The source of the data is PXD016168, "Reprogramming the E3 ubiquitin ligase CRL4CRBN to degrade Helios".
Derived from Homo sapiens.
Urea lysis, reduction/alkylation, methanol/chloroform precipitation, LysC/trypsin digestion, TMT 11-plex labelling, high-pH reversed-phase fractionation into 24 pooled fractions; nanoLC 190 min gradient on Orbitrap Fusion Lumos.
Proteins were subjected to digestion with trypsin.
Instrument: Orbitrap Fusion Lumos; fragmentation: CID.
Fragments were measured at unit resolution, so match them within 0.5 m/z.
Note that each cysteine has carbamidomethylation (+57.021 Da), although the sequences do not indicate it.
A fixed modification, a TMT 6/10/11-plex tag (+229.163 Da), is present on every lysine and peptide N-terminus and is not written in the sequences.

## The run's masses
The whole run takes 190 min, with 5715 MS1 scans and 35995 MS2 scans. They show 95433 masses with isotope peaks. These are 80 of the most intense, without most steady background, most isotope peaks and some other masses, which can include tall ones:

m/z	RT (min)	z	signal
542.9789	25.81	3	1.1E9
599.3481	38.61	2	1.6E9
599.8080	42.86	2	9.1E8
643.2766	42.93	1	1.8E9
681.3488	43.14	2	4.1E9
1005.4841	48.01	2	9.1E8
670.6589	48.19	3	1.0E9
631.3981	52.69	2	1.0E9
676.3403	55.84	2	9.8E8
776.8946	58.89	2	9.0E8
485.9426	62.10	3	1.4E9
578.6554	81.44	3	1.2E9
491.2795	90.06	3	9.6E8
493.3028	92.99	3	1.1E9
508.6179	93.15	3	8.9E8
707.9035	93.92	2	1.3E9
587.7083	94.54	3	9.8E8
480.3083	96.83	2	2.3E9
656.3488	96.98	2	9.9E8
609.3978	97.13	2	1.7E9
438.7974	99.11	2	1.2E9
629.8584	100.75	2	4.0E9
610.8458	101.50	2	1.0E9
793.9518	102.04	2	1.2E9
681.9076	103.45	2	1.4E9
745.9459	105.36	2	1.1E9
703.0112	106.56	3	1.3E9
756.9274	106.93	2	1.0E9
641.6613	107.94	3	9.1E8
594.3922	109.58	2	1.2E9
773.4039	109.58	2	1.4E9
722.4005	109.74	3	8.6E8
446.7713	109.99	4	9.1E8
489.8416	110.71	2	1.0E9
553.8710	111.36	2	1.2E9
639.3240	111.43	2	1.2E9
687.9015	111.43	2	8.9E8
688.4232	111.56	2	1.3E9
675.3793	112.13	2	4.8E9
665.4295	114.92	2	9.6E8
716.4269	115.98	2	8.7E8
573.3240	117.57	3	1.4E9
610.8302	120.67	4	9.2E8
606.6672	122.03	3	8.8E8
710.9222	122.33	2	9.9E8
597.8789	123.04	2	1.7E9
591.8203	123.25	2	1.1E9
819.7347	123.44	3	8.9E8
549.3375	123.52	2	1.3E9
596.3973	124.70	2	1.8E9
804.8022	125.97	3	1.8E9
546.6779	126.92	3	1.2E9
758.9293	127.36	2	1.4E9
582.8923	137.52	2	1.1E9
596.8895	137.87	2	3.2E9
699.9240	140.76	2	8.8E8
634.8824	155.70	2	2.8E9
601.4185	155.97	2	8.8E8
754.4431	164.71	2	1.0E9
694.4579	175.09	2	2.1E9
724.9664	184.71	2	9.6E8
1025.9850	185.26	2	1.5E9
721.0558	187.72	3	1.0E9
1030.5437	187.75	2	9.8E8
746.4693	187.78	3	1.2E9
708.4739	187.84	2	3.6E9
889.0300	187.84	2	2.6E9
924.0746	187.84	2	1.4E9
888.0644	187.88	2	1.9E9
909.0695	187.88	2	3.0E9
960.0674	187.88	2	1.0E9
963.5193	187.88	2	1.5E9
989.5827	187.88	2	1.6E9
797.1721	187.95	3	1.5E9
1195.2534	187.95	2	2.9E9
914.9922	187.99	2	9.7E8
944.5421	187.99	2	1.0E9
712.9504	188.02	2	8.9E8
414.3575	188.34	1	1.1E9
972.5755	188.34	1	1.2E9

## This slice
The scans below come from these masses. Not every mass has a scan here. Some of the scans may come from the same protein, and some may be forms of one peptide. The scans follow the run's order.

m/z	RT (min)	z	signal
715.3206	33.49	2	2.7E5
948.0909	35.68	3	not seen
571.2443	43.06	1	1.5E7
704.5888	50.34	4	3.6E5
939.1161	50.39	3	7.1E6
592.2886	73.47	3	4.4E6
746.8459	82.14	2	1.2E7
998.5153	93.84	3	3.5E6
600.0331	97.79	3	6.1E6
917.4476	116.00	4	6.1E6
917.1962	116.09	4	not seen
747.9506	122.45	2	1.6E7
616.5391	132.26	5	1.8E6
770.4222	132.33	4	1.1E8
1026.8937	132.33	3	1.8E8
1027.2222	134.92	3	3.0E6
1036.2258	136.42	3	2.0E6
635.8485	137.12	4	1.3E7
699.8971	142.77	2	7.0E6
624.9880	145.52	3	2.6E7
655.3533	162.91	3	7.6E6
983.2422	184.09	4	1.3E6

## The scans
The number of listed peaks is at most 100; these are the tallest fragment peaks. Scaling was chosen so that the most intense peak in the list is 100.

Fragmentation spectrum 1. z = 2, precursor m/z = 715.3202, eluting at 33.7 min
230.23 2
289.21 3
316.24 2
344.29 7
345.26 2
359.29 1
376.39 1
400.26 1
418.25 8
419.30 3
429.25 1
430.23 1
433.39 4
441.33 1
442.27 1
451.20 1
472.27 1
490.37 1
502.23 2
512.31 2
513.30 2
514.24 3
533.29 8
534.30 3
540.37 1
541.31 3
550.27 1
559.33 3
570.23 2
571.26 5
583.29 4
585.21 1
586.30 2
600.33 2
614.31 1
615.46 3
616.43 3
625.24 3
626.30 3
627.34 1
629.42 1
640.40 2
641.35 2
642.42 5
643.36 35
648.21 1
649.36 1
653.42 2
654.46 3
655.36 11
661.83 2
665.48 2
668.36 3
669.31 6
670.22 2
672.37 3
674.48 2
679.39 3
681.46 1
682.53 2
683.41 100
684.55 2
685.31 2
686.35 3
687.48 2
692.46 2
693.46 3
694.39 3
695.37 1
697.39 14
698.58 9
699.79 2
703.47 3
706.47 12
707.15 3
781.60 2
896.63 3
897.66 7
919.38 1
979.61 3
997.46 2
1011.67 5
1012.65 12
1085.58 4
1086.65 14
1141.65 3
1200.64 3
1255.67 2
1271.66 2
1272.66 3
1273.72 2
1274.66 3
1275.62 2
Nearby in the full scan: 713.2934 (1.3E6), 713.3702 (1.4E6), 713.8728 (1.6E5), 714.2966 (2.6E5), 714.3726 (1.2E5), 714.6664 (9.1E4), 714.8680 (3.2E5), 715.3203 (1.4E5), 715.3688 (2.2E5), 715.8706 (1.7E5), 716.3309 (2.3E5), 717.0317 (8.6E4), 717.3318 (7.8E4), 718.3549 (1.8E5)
Rank 1: ELSMCEM(ox)ER
Est. probability: 75%
Also possible: ELSM(ox)CEMER, probability 15%
Localization is not certain.
Source protein: Uveal autoantigen with coiled-coil domains and ankyrin repeats (UACA, Q9BZF9)
Peak assignments (best match):
541.31,b(3)-H2O
559.33,b(3)
672.37,b(4)-H2O
706.47,p-H2O 2+
979.61,b(6)

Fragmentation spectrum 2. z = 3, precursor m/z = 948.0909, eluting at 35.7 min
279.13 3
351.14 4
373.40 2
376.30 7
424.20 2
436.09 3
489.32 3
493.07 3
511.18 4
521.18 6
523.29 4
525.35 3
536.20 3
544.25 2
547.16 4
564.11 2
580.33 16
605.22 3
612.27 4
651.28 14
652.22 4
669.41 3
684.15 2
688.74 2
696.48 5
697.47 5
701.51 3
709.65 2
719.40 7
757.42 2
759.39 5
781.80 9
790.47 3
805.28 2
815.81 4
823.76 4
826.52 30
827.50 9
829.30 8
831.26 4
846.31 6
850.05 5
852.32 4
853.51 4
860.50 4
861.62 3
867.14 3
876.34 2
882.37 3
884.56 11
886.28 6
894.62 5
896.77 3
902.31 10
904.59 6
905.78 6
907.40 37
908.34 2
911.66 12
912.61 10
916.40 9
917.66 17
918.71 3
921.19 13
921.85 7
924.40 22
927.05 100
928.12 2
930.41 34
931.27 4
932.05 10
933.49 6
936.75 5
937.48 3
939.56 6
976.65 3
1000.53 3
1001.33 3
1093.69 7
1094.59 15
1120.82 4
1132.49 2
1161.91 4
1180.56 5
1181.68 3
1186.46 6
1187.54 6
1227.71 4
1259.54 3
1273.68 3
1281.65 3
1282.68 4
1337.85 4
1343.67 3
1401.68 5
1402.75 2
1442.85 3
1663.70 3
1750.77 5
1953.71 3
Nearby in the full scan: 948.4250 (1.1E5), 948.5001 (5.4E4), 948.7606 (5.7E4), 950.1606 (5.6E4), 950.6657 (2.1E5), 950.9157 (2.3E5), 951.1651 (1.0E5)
Rank 1: QGQM(ox)YM(ox)ADSQCTSPGIPAHMQSR
Est. probability: 99%
Source protein: Uveal autoantigen with coiled-coil domains and ankyrin repeats (UACA, Q9BZF9)
Peak assignments:
525.35,b(3)-H2O
781.80,b(11) 2+
826.52,y(7)
827.50,y(7) isotope
853.51,b(5)
939.56,y(8)
1000.53,b(6)
1093.69,y(10)
1180.56,y(11)
1181.68,y(11) isotope
1186.46,b(8)
1273.68,b(9)
1281.65,y(12)
1401.68,b(10)
1402.75,b(10) isotope

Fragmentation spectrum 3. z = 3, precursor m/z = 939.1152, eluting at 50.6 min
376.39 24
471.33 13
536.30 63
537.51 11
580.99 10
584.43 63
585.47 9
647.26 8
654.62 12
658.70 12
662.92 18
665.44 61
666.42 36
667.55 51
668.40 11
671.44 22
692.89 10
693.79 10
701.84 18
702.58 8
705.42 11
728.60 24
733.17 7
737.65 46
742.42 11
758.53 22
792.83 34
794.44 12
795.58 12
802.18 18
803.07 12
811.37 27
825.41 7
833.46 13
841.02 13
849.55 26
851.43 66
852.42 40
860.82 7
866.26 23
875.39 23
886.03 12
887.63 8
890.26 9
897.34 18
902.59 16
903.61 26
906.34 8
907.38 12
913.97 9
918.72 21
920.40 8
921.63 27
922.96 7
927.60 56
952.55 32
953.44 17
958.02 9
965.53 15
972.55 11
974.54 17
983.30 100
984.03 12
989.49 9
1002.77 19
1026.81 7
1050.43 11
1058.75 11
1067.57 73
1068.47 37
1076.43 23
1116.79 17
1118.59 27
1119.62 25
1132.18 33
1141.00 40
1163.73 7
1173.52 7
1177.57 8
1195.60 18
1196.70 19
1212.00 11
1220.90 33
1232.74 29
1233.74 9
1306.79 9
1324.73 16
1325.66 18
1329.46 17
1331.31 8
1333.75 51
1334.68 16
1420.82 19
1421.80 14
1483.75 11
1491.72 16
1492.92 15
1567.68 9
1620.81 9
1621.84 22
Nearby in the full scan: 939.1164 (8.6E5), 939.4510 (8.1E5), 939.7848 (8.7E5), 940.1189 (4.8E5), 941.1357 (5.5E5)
Rank 1: QLISSGSSENTSAEQDTGEECK
Est. probability: 99%
Source protein: Aprataxin and PNK-like factor (APLF, Q8IW19)
Peak assignments:
376.39,y(1)
471.33,b(2)
536.30,y(2)
584.43,b(3)
585.47,b(3) isotope
647.26,y(3)-H2O
662.92,y(9) 2+
665.44,y(3)
667.55,b(11) 2+
671.44,b(4)
737.65,b(13)-H2O 2+
758.53,b(5)
792.83,y(12) 2+
794.44,y(4)
802.18,b(14)-H2O 2+
833.46,y(5)-H2O
849.55,y(13) 2+
851.43,y(5)
852.42,y(5) isotope
902.59,b(7)
913.97,y(14) 2+
952.55,y(6)
953.44,y(6) isotope
972.55,b(8)-NH3
983.30,b(17) 2+
1002.77,b(18)-H2O 2+
1067.57,y(7)
1068.47,y(7) isotope
1116.79,y(19) 2+
1118.59,b(9)
1141.00,b(20) 2+
1177.57,y(8)-H2O
1195.60,y(8)
1220.90,b(21) 2+
1232.74,b(10)
1233.74,b(10) isotope
1324.73,y(9)
1333.75,b(11)
1334.68,b(11) isotope
1420.82,b(12)
1421.80,b(12) isotope
1491.72,b(13)
1492.92,b(13) isotope
1620.81,b(14)

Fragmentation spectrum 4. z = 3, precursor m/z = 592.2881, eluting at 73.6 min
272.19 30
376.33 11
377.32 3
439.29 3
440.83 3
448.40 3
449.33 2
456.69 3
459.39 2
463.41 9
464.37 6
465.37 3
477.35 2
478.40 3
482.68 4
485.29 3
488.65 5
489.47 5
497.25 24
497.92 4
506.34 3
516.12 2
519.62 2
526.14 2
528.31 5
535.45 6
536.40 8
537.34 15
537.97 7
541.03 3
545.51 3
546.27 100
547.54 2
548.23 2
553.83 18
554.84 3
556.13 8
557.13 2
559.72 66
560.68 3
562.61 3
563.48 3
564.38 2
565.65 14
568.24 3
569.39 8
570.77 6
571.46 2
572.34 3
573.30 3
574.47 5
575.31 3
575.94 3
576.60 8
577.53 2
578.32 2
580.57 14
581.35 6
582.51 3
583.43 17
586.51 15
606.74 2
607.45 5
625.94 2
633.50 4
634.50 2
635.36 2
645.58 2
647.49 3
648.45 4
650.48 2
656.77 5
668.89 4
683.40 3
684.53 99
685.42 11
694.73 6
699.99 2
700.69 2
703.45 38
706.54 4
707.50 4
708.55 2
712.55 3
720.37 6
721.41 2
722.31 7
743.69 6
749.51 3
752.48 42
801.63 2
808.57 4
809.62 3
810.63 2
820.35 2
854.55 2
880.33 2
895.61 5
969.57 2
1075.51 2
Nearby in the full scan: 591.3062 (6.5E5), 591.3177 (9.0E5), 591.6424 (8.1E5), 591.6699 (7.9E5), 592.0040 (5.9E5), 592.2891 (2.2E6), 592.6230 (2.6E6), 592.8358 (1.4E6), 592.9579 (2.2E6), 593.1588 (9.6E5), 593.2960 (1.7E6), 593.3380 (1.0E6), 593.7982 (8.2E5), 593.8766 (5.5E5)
Rank 1: LLIDPNCSGHS(ph)PR
Est. probability: 99%
Source protein: Microprocessor complex subunit DGCR8 (DGCR8, Q8WYQ5)
Peak assignments:
272.19,y(2)
497.25,y(9)-H3PO4 2+
537.34,y(9)-H2O 2+
546.27,y(9) 2+
559.72,p-H3PO4 3+
586.51,p-H2O 3+
684.53,b(4)
685.42,b(4) isotope
703.45,b(11)-H3PO4 2+
720.37,y(6)
721.41,y(6) isotope
752.48,b(11) 2+
880.33,y(7)
895.61,b(6)

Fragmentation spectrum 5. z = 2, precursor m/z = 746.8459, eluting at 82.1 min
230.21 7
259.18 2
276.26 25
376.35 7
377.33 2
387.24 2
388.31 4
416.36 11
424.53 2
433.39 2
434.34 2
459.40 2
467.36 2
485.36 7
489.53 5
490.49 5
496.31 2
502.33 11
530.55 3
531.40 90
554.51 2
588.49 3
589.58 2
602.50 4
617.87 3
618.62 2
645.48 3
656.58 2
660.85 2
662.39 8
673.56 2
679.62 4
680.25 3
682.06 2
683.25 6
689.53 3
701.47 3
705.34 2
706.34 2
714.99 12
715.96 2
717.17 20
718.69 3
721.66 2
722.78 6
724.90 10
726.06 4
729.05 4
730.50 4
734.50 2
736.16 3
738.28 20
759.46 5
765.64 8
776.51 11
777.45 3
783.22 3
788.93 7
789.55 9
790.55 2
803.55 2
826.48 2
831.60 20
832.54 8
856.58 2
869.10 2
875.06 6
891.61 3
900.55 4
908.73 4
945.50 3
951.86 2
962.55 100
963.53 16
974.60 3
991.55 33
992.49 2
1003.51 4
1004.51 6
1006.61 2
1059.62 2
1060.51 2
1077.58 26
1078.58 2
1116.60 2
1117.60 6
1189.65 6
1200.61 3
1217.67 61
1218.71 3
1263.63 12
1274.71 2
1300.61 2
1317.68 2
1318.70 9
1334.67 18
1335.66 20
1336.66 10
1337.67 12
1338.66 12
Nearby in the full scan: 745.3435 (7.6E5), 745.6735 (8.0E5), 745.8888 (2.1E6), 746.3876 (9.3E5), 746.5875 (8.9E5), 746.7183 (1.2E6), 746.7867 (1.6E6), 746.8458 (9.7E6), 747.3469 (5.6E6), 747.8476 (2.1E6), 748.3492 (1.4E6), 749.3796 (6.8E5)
Rank 1: WDWNCPETR
Est. probability: 99%
Source protein: Probable ATP-dependent RNA helicase DHX34 (DHX34, Q14147)
Peak assignments:
276.26,y(2)
416.36,b(1)
485.36,y(4)-NH3
502.33,y(4)
531.40,b(2)
645.48,y(5)-NH3
662.39,y(5)
689.53,a(3)
738.28,p-H2O 2+
759.46,y(6)-NH3
776.51,y(6)
777.45,y(6) isotope
803.55,a(4)
831.60,b(4)
832.54,b(4) isotope
945.50,y(7)-NH3
962.55,y(7)
963.53,y(7) isotope
974.60,b(5)-NH3
991.55,b(5)
992.49,b(5) isotope
1059.62,y(8)-H2O
1077.58,y(8)
1078.58,y(8) isotope
1189.65,a(7)
1200.61,b(7)-NH3
1217.67,b(7)
1218.71,b(7) isotope
1300.61,b(8)-H2O
1318.70,b(8)

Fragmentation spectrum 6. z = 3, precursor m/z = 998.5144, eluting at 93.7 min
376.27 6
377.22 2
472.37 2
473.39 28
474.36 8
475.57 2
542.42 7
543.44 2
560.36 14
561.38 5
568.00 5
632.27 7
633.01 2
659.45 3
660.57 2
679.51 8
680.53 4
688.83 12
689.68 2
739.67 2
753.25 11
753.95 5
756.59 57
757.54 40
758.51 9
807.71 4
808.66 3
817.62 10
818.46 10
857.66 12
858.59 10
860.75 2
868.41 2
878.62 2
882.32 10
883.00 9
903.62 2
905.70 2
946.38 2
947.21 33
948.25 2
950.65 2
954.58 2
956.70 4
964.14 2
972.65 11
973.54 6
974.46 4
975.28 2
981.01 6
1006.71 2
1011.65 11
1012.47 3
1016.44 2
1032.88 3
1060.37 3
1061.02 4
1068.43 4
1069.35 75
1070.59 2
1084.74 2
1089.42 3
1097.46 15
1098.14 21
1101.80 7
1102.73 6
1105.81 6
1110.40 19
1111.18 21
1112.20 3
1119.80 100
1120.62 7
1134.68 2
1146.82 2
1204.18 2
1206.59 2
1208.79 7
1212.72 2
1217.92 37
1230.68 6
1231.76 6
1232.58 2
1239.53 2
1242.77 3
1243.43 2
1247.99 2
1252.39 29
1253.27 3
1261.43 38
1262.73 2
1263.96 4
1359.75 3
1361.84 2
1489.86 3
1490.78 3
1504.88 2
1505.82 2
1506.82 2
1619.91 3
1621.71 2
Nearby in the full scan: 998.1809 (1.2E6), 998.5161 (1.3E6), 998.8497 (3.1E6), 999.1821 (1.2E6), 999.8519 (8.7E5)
Rank 1: QLAHQAQQQ(deam)LEEEEEDTPVSPK
Est. probability: 65%
Also possible: QLAHQAQQ(deam)QLEEEEEDTPVSPK, probability 15%; QLAHQAQQQLEEEEEDTPVSPK with an M+1 precursor, probability 10%
Either deamidation, or the instrument picked a heavier isotope.
Source protein: Probable ATP-dependent RNA helicase DHX34 (DHX34, Q14147)
Peak assignments (best match):
376.27,y(1)
473.39,y(2)
474.36,y(2) isotope
560.36,y(3)
561.38,y(3) isotope
568.00,b(8) 2+
659.45,y(4)
660.57,y(4) isotope
679.51,b(4)
688.83,b(10) 2+
753.25,b(11) 2+
756.59,y(5)
857.66,y(6)
878.62,b(6)
882.32,b(13) 2+
947.21,b(14) 2+
954.58,y(7)-H2O
972.65,y(7)
973.54,y(7) isotope
1011.65,b(15) 2+
1069.35,b(16) 2+
1101.80,y(8)
1102.73,y(8) isotope
1119.80,b(17) 2+
1134.68,b(8)
1217.92,b(19) 2+
1230.68,y(9)
1252.39,b(20)-H2O 2+
1261.43,b(20) 2+
1359.75,y(10)
1505.82,b(11)
1506.82,b(11) isotope

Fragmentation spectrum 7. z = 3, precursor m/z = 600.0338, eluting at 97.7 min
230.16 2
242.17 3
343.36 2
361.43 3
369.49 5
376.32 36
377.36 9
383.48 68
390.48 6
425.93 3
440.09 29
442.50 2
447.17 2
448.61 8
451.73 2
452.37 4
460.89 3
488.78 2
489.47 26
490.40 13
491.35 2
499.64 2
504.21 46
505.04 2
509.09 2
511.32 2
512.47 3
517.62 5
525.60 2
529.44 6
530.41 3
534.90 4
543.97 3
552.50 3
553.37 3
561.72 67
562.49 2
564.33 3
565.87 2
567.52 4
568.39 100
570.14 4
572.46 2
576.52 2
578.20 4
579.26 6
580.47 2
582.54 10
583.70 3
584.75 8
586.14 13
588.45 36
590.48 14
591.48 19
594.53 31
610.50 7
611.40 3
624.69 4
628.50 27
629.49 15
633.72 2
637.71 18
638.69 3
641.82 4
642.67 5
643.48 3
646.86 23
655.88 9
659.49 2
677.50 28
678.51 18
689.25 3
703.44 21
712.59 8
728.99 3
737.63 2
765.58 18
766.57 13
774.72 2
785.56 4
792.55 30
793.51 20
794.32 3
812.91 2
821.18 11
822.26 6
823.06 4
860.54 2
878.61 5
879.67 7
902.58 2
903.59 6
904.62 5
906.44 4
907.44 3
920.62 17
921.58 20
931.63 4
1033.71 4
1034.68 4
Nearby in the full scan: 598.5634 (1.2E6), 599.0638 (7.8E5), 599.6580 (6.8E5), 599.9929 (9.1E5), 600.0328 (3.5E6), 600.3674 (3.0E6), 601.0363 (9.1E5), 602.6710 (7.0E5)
Rank 1: IVSVHLQDSTLK
Est. probability: 99%
Source protein: Biotin--protein ligase (HLCS, P50747)
Peak assignments:
343.36,b(1)
376.32,y(1)
377.36,y(1) isotope
383.48,b(5) 2+
440.09,b(6) 2+
489.47,y(2)
504.21,b(7) 2+
529.44,b(3)
561.72,b(8) 2+
572.46,y(3)-H2O
586.14,y(8) 2+
590.48,y(3)
610.50,b(4)-H2O
611.40,b(4)-H2O isotope
628.50,b(4)
629.49,b(4) isotope
659.49,y(4)-H2O
677.50,y(4)
765.58,b(5)
792.55,y(5)
878.61,b(6)
920.62,y(6)
1033.71,y(7)

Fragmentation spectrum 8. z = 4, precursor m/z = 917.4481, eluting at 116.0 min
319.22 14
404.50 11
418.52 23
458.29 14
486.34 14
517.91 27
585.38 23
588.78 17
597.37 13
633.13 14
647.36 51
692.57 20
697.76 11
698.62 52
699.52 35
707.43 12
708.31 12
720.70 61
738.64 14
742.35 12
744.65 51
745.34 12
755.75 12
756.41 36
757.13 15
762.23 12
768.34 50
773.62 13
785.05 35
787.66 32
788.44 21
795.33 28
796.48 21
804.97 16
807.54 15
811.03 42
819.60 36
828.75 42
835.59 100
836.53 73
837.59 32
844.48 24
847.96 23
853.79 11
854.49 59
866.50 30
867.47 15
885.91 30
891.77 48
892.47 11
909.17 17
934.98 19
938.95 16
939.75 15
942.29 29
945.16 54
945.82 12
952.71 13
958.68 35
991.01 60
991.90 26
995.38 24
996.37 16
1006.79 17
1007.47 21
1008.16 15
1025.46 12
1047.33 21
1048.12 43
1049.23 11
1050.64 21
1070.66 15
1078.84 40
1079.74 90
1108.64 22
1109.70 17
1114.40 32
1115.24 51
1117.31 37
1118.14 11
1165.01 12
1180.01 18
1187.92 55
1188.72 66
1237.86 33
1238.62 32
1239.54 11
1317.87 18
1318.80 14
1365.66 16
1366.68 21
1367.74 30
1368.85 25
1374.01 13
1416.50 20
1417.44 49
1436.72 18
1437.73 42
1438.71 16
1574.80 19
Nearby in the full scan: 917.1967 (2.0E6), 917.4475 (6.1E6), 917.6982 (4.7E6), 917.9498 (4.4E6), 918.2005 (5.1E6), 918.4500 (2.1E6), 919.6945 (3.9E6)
Rank 1: QGAVLHPTCVFAGSPEVLHAQELEASNCDGSR with an M+1 precursor
Est. probability: 80%
Also possible: QGAVLHPTCVFAGSPEVLHAQ(deam)ELEASNCDGSR, probability 15%
Either deamidation, or the instrument picked a heavier isotope.
Source protein: Probable ATP-dependent RNA helicase DHX34 (DHX34, Q14147)
Peak assignments (best match):
319.22,y(3)
418.52,b(6) 2+
458.29,a(3)
486.34,b(3)
585.38,b(4)
597.37,b(9) 2+
698.62,b(5)
708.31,y(6)
720.70,b(11) 2+
795.33,y(7)
807.54,a(6)
835.59,b(6)
866.50,y(8)
867.47,y(8) isotope
991.01,b(17) 2+
995.38,y(9)
996.37,y(9) isotope
1006.79,y(18) 2+
1047.33,b(18) 2+
1078.84,y(20) 2+
1108.64,y(10)
1109.70,y(10) isotope
1114.40,y(21) 2+
1187.92,y(22) 2+
1365.66,y(12)
1367.74,y(25) 2+
1416.50,y(26) 2+
1436.72,y(13) or b(25) 2+

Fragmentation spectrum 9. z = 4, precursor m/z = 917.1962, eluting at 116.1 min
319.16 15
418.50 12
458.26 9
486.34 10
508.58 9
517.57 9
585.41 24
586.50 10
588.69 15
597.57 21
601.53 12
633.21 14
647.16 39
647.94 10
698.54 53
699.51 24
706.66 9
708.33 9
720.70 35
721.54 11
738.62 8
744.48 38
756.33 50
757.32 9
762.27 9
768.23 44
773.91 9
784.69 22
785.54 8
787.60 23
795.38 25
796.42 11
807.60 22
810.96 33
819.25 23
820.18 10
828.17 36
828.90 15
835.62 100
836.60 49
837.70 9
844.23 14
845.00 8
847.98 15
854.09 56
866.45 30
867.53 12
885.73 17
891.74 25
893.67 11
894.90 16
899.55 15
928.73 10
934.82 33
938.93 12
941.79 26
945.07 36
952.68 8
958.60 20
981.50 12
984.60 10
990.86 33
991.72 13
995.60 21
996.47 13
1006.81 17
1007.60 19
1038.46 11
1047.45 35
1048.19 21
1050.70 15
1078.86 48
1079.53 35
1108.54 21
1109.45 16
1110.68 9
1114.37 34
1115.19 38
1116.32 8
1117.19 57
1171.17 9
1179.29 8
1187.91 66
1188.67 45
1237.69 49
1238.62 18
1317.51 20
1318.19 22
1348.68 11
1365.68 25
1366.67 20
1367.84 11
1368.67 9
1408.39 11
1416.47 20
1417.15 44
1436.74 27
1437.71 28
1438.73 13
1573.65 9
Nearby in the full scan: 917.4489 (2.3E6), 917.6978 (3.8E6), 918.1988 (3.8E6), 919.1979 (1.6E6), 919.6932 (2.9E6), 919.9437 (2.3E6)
Rank 1: QGAVLHPTCVFAGSPEVLHAQELEASNCDGSR
Est. probability: 99%
Source protein: Probable ATP-dependent RNA helicase DHX34 (DHX34, Q14147)
Peak assignments:
319.16,y(3)
418.50,b(6) 2+
486.34,b(3)
517.57,b(8) 2+
585.41,b(4)
586.50,b(4) isotope
597.57,b(9) 2+
647.16,b(10) 2+
698.54,b(5)
699.51,b(5) isotope
708.33,y(6)
720.70,b(11) 2+
744.48,b(19) 3+
756.33,b(12) 2+
768.23,b(20) 3+
784.69,b(13) 2+
787.60,y(14) 2+
795.38,y(7)
796.42,y(7) isotope
828.17,b(14) 2+
835.62,b(6)
836.60,b(6) isotope
866.45,y(8)
867.53,y(8) isotope
893.67,y(16) 2+
990.86,b(17) 2+
995.60,y(9)
996.47,y(9) isotope
1006.81,y(18) 2+
1047.45,b(18) 2+
1078.86,y(20) 2+
1108.54,y(10)
1109.45,y(10) isotope
1114.37,y(21) 2+
1187.91,y(22) 2+
1237.69,y(11)
1238.62,y(11) isotope
1317.51,y(24) 2+
1348.68,y(12)-NH3
1365.68,y(12)
1366.67,y(12) isotope
1416.47,y(26) 2+
1436.74,y(13)
1437.71,y(13) isotope
1573.65,y(14)

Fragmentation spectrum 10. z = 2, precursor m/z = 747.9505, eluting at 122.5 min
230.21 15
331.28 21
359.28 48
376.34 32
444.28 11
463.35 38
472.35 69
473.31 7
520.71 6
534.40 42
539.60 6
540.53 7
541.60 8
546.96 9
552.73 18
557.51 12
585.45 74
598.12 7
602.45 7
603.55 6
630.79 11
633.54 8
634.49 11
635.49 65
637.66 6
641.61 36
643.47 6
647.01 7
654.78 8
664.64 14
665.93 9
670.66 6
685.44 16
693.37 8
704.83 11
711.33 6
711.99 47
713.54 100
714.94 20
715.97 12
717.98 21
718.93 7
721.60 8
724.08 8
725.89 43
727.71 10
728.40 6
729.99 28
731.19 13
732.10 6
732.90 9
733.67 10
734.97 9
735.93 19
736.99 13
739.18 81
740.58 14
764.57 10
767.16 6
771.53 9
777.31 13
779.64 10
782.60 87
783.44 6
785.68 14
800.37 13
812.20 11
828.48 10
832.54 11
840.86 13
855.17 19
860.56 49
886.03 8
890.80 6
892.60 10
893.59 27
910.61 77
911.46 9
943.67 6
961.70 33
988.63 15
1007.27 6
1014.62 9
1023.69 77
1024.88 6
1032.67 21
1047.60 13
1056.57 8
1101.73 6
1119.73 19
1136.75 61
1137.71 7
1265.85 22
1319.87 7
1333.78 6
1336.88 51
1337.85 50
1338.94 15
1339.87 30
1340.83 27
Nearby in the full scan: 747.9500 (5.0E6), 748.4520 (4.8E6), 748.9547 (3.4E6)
Rank 1: ELLQFTASK
Est. probability: 99%
Source protein: Probable ATP-dependent RNA helicase DHX34 (DHX34, Q14147)
Peak assignments:
331.28,a(1)
359.28,b(1)
376.34,y(1)
444.28,a(2)
463.35,y(2)
472.35,b(2)
473.31,b(2) isotope
534.40,y(3)
557.51,a(3)
585.45,b(3)
635.49,y(4)
713.54,b(4)
739.18,p-H2O 2+
782.60,y(5)
783.44,y(5) isotope
832.54,a(5)
860.56,b(5)
892.60,y(6)-H2O
893.59,y(6)-NH3
910.61,y(6)
911.46,y(6) isotope
943.67,b(6)-H2O
961.70,b(6)
1014.62,b(7)-H2O
1023.69,y(7)
1024.88,y(7) isotope
1032.67,b(7)
1101.73,b(8)-H2O
1119.73,b(8)
1136.75,y(8)
1137.71,y(8) isotope

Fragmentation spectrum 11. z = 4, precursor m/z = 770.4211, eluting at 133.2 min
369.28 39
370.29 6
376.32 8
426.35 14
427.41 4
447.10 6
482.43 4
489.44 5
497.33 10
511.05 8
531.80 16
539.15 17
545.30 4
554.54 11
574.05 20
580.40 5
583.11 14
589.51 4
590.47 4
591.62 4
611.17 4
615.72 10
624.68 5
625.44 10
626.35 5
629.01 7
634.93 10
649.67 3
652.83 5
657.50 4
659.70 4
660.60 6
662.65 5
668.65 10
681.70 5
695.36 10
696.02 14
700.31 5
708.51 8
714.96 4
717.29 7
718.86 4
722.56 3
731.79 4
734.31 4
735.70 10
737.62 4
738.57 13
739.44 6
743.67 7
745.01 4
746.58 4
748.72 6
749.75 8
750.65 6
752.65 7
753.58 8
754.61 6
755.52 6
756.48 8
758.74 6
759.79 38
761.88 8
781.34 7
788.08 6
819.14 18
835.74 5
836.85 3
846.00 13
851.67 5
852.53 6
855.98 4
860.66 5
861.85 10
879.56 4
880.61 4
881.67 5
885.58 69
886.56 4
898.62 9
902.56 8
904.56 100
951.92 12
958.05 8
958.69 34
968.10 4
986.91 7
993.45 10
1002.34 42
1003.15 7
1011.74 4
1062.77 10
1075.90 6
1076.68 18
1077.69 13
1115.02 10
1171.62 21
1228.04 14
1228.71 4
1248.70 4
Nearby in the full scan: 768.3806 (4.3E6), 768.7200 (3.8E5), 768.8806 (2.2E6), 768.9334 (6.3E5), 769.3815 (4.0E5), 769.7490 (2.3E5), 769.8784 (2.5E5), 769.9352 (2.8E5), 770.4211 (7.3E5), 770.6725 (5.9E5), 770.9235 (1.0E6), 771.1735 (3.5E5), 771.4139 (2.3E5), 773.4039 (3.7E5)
Rank 1: HELLLGAGSGPGAGQQQATPGALLQAGPPR
Est. probability: 99%
Source protein: U5 small nuclear ribonucleoprotein 40 kDa protein (SNRNP40, Q96DI7)
Peak assignments:
369.28,y(3)
370.29,y(3) isotope
426.35,y(4)
427.41,y(4) isotope
497.33,y(5)
511.05,b(8) 2+
539.15,y(11) 2+
554.54,b(9) 2+
583.11,b(10) 2+
625.44,y(6)
626.35,y(6) isotope
722.56,b(4)
738.57,y(7)
739.44,y(7) isotope
788.08,b(15) 2+
851.67,y(8)
904.56,y(9)-H2O
951.92,b(18) 2+
958.05,y(20) 2+
1002.34,b(19) 2+
1076.68,y(11)
1077.69,y(11) isotope
1115.02,b(22) 2+
1171.62,b(23) 2+
1228.04,b(24) 2+
1248.70,y(13)

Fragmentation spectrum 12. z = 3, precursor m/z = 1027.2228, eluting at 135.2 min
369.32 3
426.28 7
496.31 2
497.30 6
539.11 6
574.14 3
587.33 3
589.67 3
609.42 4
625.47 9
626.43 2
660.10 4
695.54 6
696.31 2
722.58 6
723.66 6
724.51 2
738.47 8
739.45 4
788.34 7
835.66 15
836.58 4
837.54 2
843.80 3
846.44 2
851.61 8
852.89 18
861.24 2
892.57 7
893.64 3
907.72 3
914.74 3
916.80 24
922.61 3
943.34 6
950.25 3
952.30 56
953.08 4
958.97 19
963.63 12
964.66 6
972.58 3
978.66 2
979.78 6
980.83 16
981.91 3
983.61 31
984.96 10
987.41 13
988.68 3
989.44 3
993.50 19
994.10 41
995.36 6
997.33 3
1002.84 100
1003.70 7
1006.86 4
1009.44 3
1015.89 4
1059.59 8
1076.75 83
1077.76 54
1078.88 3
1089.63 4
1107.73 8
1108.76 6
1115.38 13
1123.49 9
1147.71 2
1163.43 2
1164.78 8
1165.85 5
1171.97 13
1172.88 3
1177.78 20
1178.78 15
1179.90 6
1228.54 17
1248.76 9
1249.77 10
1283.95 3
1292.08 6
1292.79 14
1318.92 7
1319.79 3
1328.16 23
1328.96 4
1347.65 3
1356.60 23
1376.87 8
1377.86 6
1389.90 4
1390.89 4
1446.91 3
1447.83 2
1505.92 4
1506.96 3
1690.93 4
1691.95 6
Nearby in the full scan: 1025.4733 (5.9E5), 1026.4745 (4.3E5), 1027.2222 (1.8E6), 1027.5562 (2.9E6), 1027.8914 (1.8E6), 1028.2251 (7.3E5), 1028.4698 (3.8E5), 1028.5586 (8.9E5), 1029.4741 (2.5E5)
Compared with scan 11, this peptide measures about 0.99 Da heavier. Recurring here: scan 11's b(24) 2+, y(3), y(5), y(6), y(7), y(8), y(11) and y(13).
Rank 1: HELLLGAGSGPGAGQQ(deam)QATPGALLQAGPPR
Est. probability: 50%
Also possible: HELLLGAGSGPGAGQ(deam)QQATPGALLQAGPPR, probability 25%; HELLLGAGSGPGAGQQQ(deam)ATPGALLQAGPPR, probability 20%
Localization is not certain.
Source protein: U5 small nuclear ribonucleoprotein 40 kDa protein (SNRNP40, Q96DI7)
Peak assignments (best match):
369.32,y(3)
496.31,b(2)
497.30,y(5)
609.42,b(3)
625.47,y(6)
626.43,y(6) isotope
695.54,b(13) 2+
722.58,b(4)
738.47,y(7)
739.45,y(7) isotope
835.66,b(5)
836.58,b(5) isotope
851.61,y(8)
852.89,b(16) 2+
892.57,b(6)
893.64,b(6) isotope
916.80,b(17) 2+
922.61,y(9)
952.30,b(18) 2+
958.97,y(20) 2+
963.63,b(7)
964.66,b(7) isotope
979.78,y(10)
987.41,y(21) 2+
1002.84,b(19) 2+
1076.75,y(11)
1077.76,y(11) isotope
1107.73,b(9)
1108.76,b(9) isotope
1115.38,b(22) 2+
1123.49,y(25) 2+
1164.78,b(10)
1165.85,b(10) isotope
1171.97,b(23) 2+
1177.78,y(12)
1178.78,y(12) isotope
1228.54,b(24) 2+
1248.76,y(13)
1328.16,b(26) 2+
1356.60,b(27) 2+
1376.87,y(14)
1377.86,y(14) isotope
1389.90,b(13)
1390.89,b(13) isotope
1446.91,b(14)
1447.83,b(14) isotope
1505.92,y(15)
1506.96,y(15) isotope
1690.93,y(17)

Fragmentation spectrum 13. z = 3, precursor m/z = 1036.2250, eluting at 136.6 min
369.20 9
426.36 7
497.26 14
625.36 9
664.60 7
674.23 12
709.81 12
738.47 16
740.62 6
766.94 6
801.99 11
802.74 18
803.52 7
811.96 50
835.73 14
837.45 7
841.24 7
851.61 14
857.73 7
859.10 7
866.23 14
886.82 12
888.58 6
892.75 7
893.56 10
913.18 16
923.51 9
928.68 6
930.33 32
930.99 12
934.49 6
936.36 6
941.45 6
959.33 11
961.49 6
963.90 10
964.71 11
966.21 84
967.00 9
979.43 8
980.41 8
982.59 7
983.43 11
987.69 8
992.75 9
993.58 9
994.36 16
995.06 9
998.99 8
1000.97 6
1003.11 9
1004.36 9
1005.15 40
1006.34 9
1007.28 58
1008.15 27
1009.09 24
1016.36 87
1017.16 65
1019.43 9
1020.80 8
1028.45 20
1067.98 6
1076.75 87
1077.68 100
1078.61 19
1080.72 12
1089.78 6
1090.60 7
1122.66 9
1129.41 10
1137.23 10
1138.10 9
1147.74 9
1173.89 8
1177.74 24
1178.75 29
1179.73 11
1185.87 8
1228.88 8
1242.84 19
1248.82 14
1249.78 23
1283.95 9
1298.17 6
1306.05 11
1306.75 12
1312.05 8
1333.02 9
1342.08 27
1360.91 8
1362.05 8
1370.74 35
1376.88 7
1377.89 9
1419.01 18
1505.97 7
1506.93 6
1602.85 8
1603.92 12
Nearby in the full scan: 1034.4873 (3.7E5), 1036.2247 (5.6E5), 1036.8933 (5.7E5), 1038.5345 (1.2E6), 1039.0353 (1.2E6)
Rank 1: none found

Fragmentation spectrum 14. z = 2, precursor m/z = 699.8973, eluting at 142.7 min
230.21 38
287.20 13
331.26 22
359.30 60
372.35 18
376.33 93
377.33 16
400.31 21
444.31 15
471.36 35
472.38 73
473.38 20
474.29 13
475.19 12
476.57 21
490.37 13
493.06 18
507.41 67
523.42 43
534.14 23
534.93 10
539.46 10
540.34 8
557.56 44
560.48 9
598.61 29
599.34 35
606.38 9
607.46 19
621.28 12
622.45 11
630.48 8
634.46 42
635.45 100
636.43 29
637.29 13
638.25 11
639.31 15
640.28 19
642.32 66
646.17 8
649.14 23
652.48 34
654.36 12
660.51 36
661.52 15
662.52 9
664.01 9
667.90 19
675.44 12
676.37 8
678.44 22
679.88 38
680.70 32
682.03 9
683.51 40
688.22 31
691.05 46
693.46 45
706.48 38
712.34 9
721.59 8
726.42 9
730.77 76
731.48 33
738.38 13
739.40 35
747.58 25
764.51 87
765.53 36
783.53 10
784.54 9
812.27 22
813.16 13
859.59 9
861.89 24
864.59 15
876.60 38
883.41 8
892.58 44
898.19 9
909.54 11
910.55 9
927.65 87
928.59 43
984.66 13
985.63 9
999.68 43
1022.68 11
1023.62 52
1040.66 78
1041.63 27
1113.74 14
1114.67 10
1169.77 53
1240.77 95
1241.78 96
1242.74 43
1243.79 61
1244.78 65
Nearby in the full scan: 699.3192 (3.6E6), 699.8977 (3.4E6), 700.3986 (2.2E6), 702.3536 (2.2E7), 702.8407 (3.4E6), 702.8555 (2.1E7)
Rank 1: ELYAWMK
Est. probability: 99%
Source protein: Probable JmjC domain-containing histone demethylation protein 2C (JMJD1C, Q15652)
Peak assignments:
331.26,a(1)
359.30,b(1)
376.33,y(1)
377.33,y(1) isotope
444.31,a(2)
472.38,b(2)
473.38,b(2) isotope
490.37,y(2)-NH3
507.41,y(2)
607.46,a(3)
635.45,b(3)
636.43,b(3) isotope
675.44,y(3)-H2O
691.05,p-H2O 2+
693.46,y(3)
706.48,b(4)
764.51,y(4)
765.53,y(4) isotope
864.59,a(5)
892.58,b(5)
927.65,y(5)
928.59,y(5) isotope
1023.62,b(6)
1040.66,y(6)
1041.63,y(6) isotope

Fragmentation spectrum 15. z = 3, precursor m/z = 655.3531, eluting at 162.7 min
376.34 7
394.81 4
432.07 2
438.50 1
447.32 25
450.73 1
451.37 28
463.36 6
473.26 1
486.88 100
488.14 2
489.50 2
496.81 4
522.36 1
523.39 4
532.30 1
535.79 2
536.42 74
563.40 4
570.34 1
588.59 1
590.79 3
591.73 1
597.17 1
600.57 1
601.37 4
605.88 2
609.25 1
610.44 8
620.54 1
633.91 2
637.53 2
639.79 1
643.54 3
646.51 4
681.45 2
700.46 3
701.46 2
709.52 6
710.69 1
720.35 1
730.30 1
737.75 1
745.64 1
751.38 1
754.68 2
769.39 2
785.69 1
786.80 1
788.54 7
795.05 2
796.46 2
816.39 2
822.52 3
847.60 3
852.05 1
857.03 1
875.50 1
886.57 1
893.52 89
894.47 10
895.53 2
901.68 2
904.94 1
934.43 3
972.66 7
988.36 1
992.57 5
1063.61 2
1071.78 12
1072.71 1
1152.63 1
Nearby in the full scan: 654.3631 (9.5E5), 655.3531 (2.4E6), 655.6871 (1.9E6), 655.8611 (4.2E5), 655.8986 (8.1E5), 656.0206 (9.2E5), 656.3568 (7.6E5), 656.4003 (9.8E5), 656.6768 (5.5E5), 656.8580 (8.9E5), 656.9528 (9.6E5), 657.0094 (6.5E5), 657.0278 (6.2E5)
Rank 1: GLYPQLAVPDAFNSSR
Est. probability: 99%
Source protein: Probable ATP-dependent RNA helicase DHX34 (DHX34, Q14147)
Peak assignments:
447.32,y(8) 2+
451.37,b(6) 2+
463.36,y(4)
486.88,b(7) 2+
496.81,y(9) 2+
523.39,y(10)-H2O 2+
536.42,b(8) 2+
563.40,b(3)
610.44,y(5)
788.54,b(5)
796.46,y(7)
893.52,y(8)
894.47,y(8) isotope
972.66,b(7)
992.57,y(9)
1063.61,y(10)
1071.78,b(8)
1072.71,b(8) isotope

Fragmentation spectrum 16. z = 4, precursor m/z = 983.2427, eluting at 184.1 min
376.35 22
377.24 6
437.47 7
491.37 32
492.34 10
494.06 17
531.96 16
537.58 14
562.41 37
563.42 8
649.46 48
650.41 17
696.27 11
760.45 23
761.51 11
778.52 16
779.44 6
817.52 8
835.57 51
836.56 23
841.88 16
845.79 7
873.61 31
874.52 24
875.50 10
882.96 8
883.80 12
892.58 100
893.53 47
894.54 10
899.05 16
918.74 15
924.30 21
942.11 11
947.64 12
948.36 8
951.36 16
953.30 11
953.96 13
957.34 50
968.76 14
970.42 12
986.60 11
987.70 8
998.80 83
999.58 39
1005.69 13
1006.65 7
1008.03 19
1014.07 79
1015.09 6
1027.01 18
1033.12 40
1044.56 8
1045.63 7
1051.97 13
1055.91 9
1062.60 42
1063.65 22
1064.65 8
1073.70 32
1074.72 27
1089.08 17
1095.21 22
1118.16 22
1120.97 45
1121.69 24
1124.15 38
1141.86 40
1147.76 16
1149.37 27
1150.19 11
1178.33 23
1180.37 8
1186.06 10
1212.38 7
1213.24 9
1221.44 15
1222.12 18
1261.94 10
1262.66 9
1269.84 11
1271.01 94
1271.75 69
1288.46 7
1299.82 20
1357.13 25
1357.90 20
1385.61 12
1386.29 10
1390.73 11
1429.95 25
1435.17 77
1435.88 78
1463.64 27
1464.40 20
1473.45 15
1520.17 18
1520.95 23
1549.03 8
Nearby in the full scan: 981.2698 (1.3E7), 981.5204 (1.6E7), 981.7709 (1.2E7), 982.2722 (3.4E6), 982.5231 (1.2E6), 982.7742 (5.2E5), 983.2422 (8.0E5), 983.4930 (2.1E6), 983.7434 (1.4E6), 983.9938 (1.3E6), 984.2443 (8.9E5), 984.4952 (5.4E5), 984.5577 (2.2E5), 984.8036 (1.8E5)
Rank 1: AECGLLLSPVSGDVHACPFGGSVGDGVGIGGESADK
Est. probability: 99%
Source protein: Microprocessor complex subunit DGCR8 (DGCR8, Q8WYQ5)
Peak assignments:
376.35,y(1)
377.24,y(1) isotope
437.47,b(6) 2+
491.37,y(2)
492.34,y(2) isotope
531.96,y(9) 2+
562.41,y(3)
563.42,y(3) isotope
649.46,y(4)
650.41,y(4) isotope
760.45,b(5)
778.52,y(5)
779.44,y(5) isotope
817.52,y(6)-H2O or y(16) 2+
835.57,y(6)
836.56,y(6) isotope
873.61,b(6)
882.96,b(15) 2+
892.58,y(7)
893.53,y(7) isotope
918.74,b(16) 2+
986.60,b(7)
987.70,b(7) isotope
998.80,b(17) 2+
1005.69,y(8)
1006.65,y(8) isotope
1044.56,y(9)-H2O
1062.60,y(9)
1063.65,y(9) isotope
1073.70,b(8)
1074.72,b(8) isotope
1120.97,b(19) 2+
1149.37,b(20) 2+
1212.38,b(22)-H2O 2+
1221.44,b(22) 2+
1261.94,b(23)-H2O 2+
1269.84,b(10)
1271.01,b(23) 2+
1385.61,b(26) 2+
1390.73,y(13)
1435.17,b(27) 2+

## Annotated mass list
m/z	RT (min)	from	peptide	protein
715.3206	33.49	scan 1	ELSMCEM(ox)ER (site uncertain)	UACA
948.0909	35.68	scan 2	QGQM(ox)YM(ox)ADSQCTSPGIPAHMQSR	UACA
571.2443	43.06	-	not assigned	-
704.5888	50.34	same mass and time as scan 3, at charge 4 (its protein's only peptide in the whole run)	QLISSGSSENTSAEQDTGEECK	APLF (rests on one peptide)
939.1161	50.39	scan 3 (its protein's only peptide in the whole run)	QLISSGSSENTSAEQDTGEECK	APLF (rests on one peptide)
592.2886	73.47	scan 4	LLIDPNCSGHS(ph)PR	DGCR8
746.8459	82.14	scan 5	WDWNCPETR	DHX34
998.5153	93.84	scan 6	QLAHQAQQQ(deam)LEEEEEDTPVSPK (uncertain)	DHX34
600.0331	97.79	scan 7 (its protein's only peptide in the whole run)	IVSVHLQDSTLK	HLCS (rests on one peptide)
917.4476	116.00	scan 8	QGAVLHPTCVFAGSPEVLHAQELEASNCDGSR with an M+1 precursor (uncertain)	DHX34
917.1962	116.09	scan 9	QGAVLHPTCVFAGSPEVLHAQELEASNCDGSR	DHX34
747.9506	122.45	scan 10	ELLQFTASK	DHX34
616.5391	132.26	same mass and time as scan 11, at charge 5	HELLLGAGSGPGAGQQQATPGALLQAGPPR	SNRNP40
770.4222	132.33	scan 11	HELLLGAGSGPGAGQQQATPGALLQAGPPR	SNRNP40
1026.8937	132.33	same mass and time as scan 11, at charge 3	HELLLGAGSGPGAGQQQATPGALLQAGPPR	SNRNP40
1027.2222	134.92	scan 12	HELLLGAGSGPGAGQQ(deam)QATPGALLQAGPPR (site uncertain)	SNRNP40
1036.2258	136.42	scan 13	not assigned	-
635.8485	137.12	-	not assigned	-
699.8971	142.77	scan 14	ELYAWMK	JMJD1C
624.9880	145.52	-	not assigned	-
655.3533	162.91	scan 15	GLYPQLAVPDAFNSSR	DHX34
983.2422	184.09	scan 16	AECGLLLSPVSGDVHACPFGGSVGDGVGIGGESADK	DGCR8

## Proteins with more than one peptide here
- Scans 1 and 2: 2 peptides of Uveal autoantigen with coiled-coil domains and ankyrin repeats (UACA, Q9BZF9). These scans cover residues 398-420 and 594-602 of its 1416 residues.
- Scans 4 and 16: 2 peptides of Microprocessor complex subunit DGCR8 (DGCR8, Q8WYQ5). These scans cover residues 85-97 and 146-181 of its 773 residues.
- Scans 5, 6, 8, 9, 10 and 15: 5 peptides of Probable ATP-dependent RNA helicase DHX34 (DHX34, Q14147). These scans cover residues 28-36, 807-822, 835-866, 957-978 and 986-994 of its 1143 residues.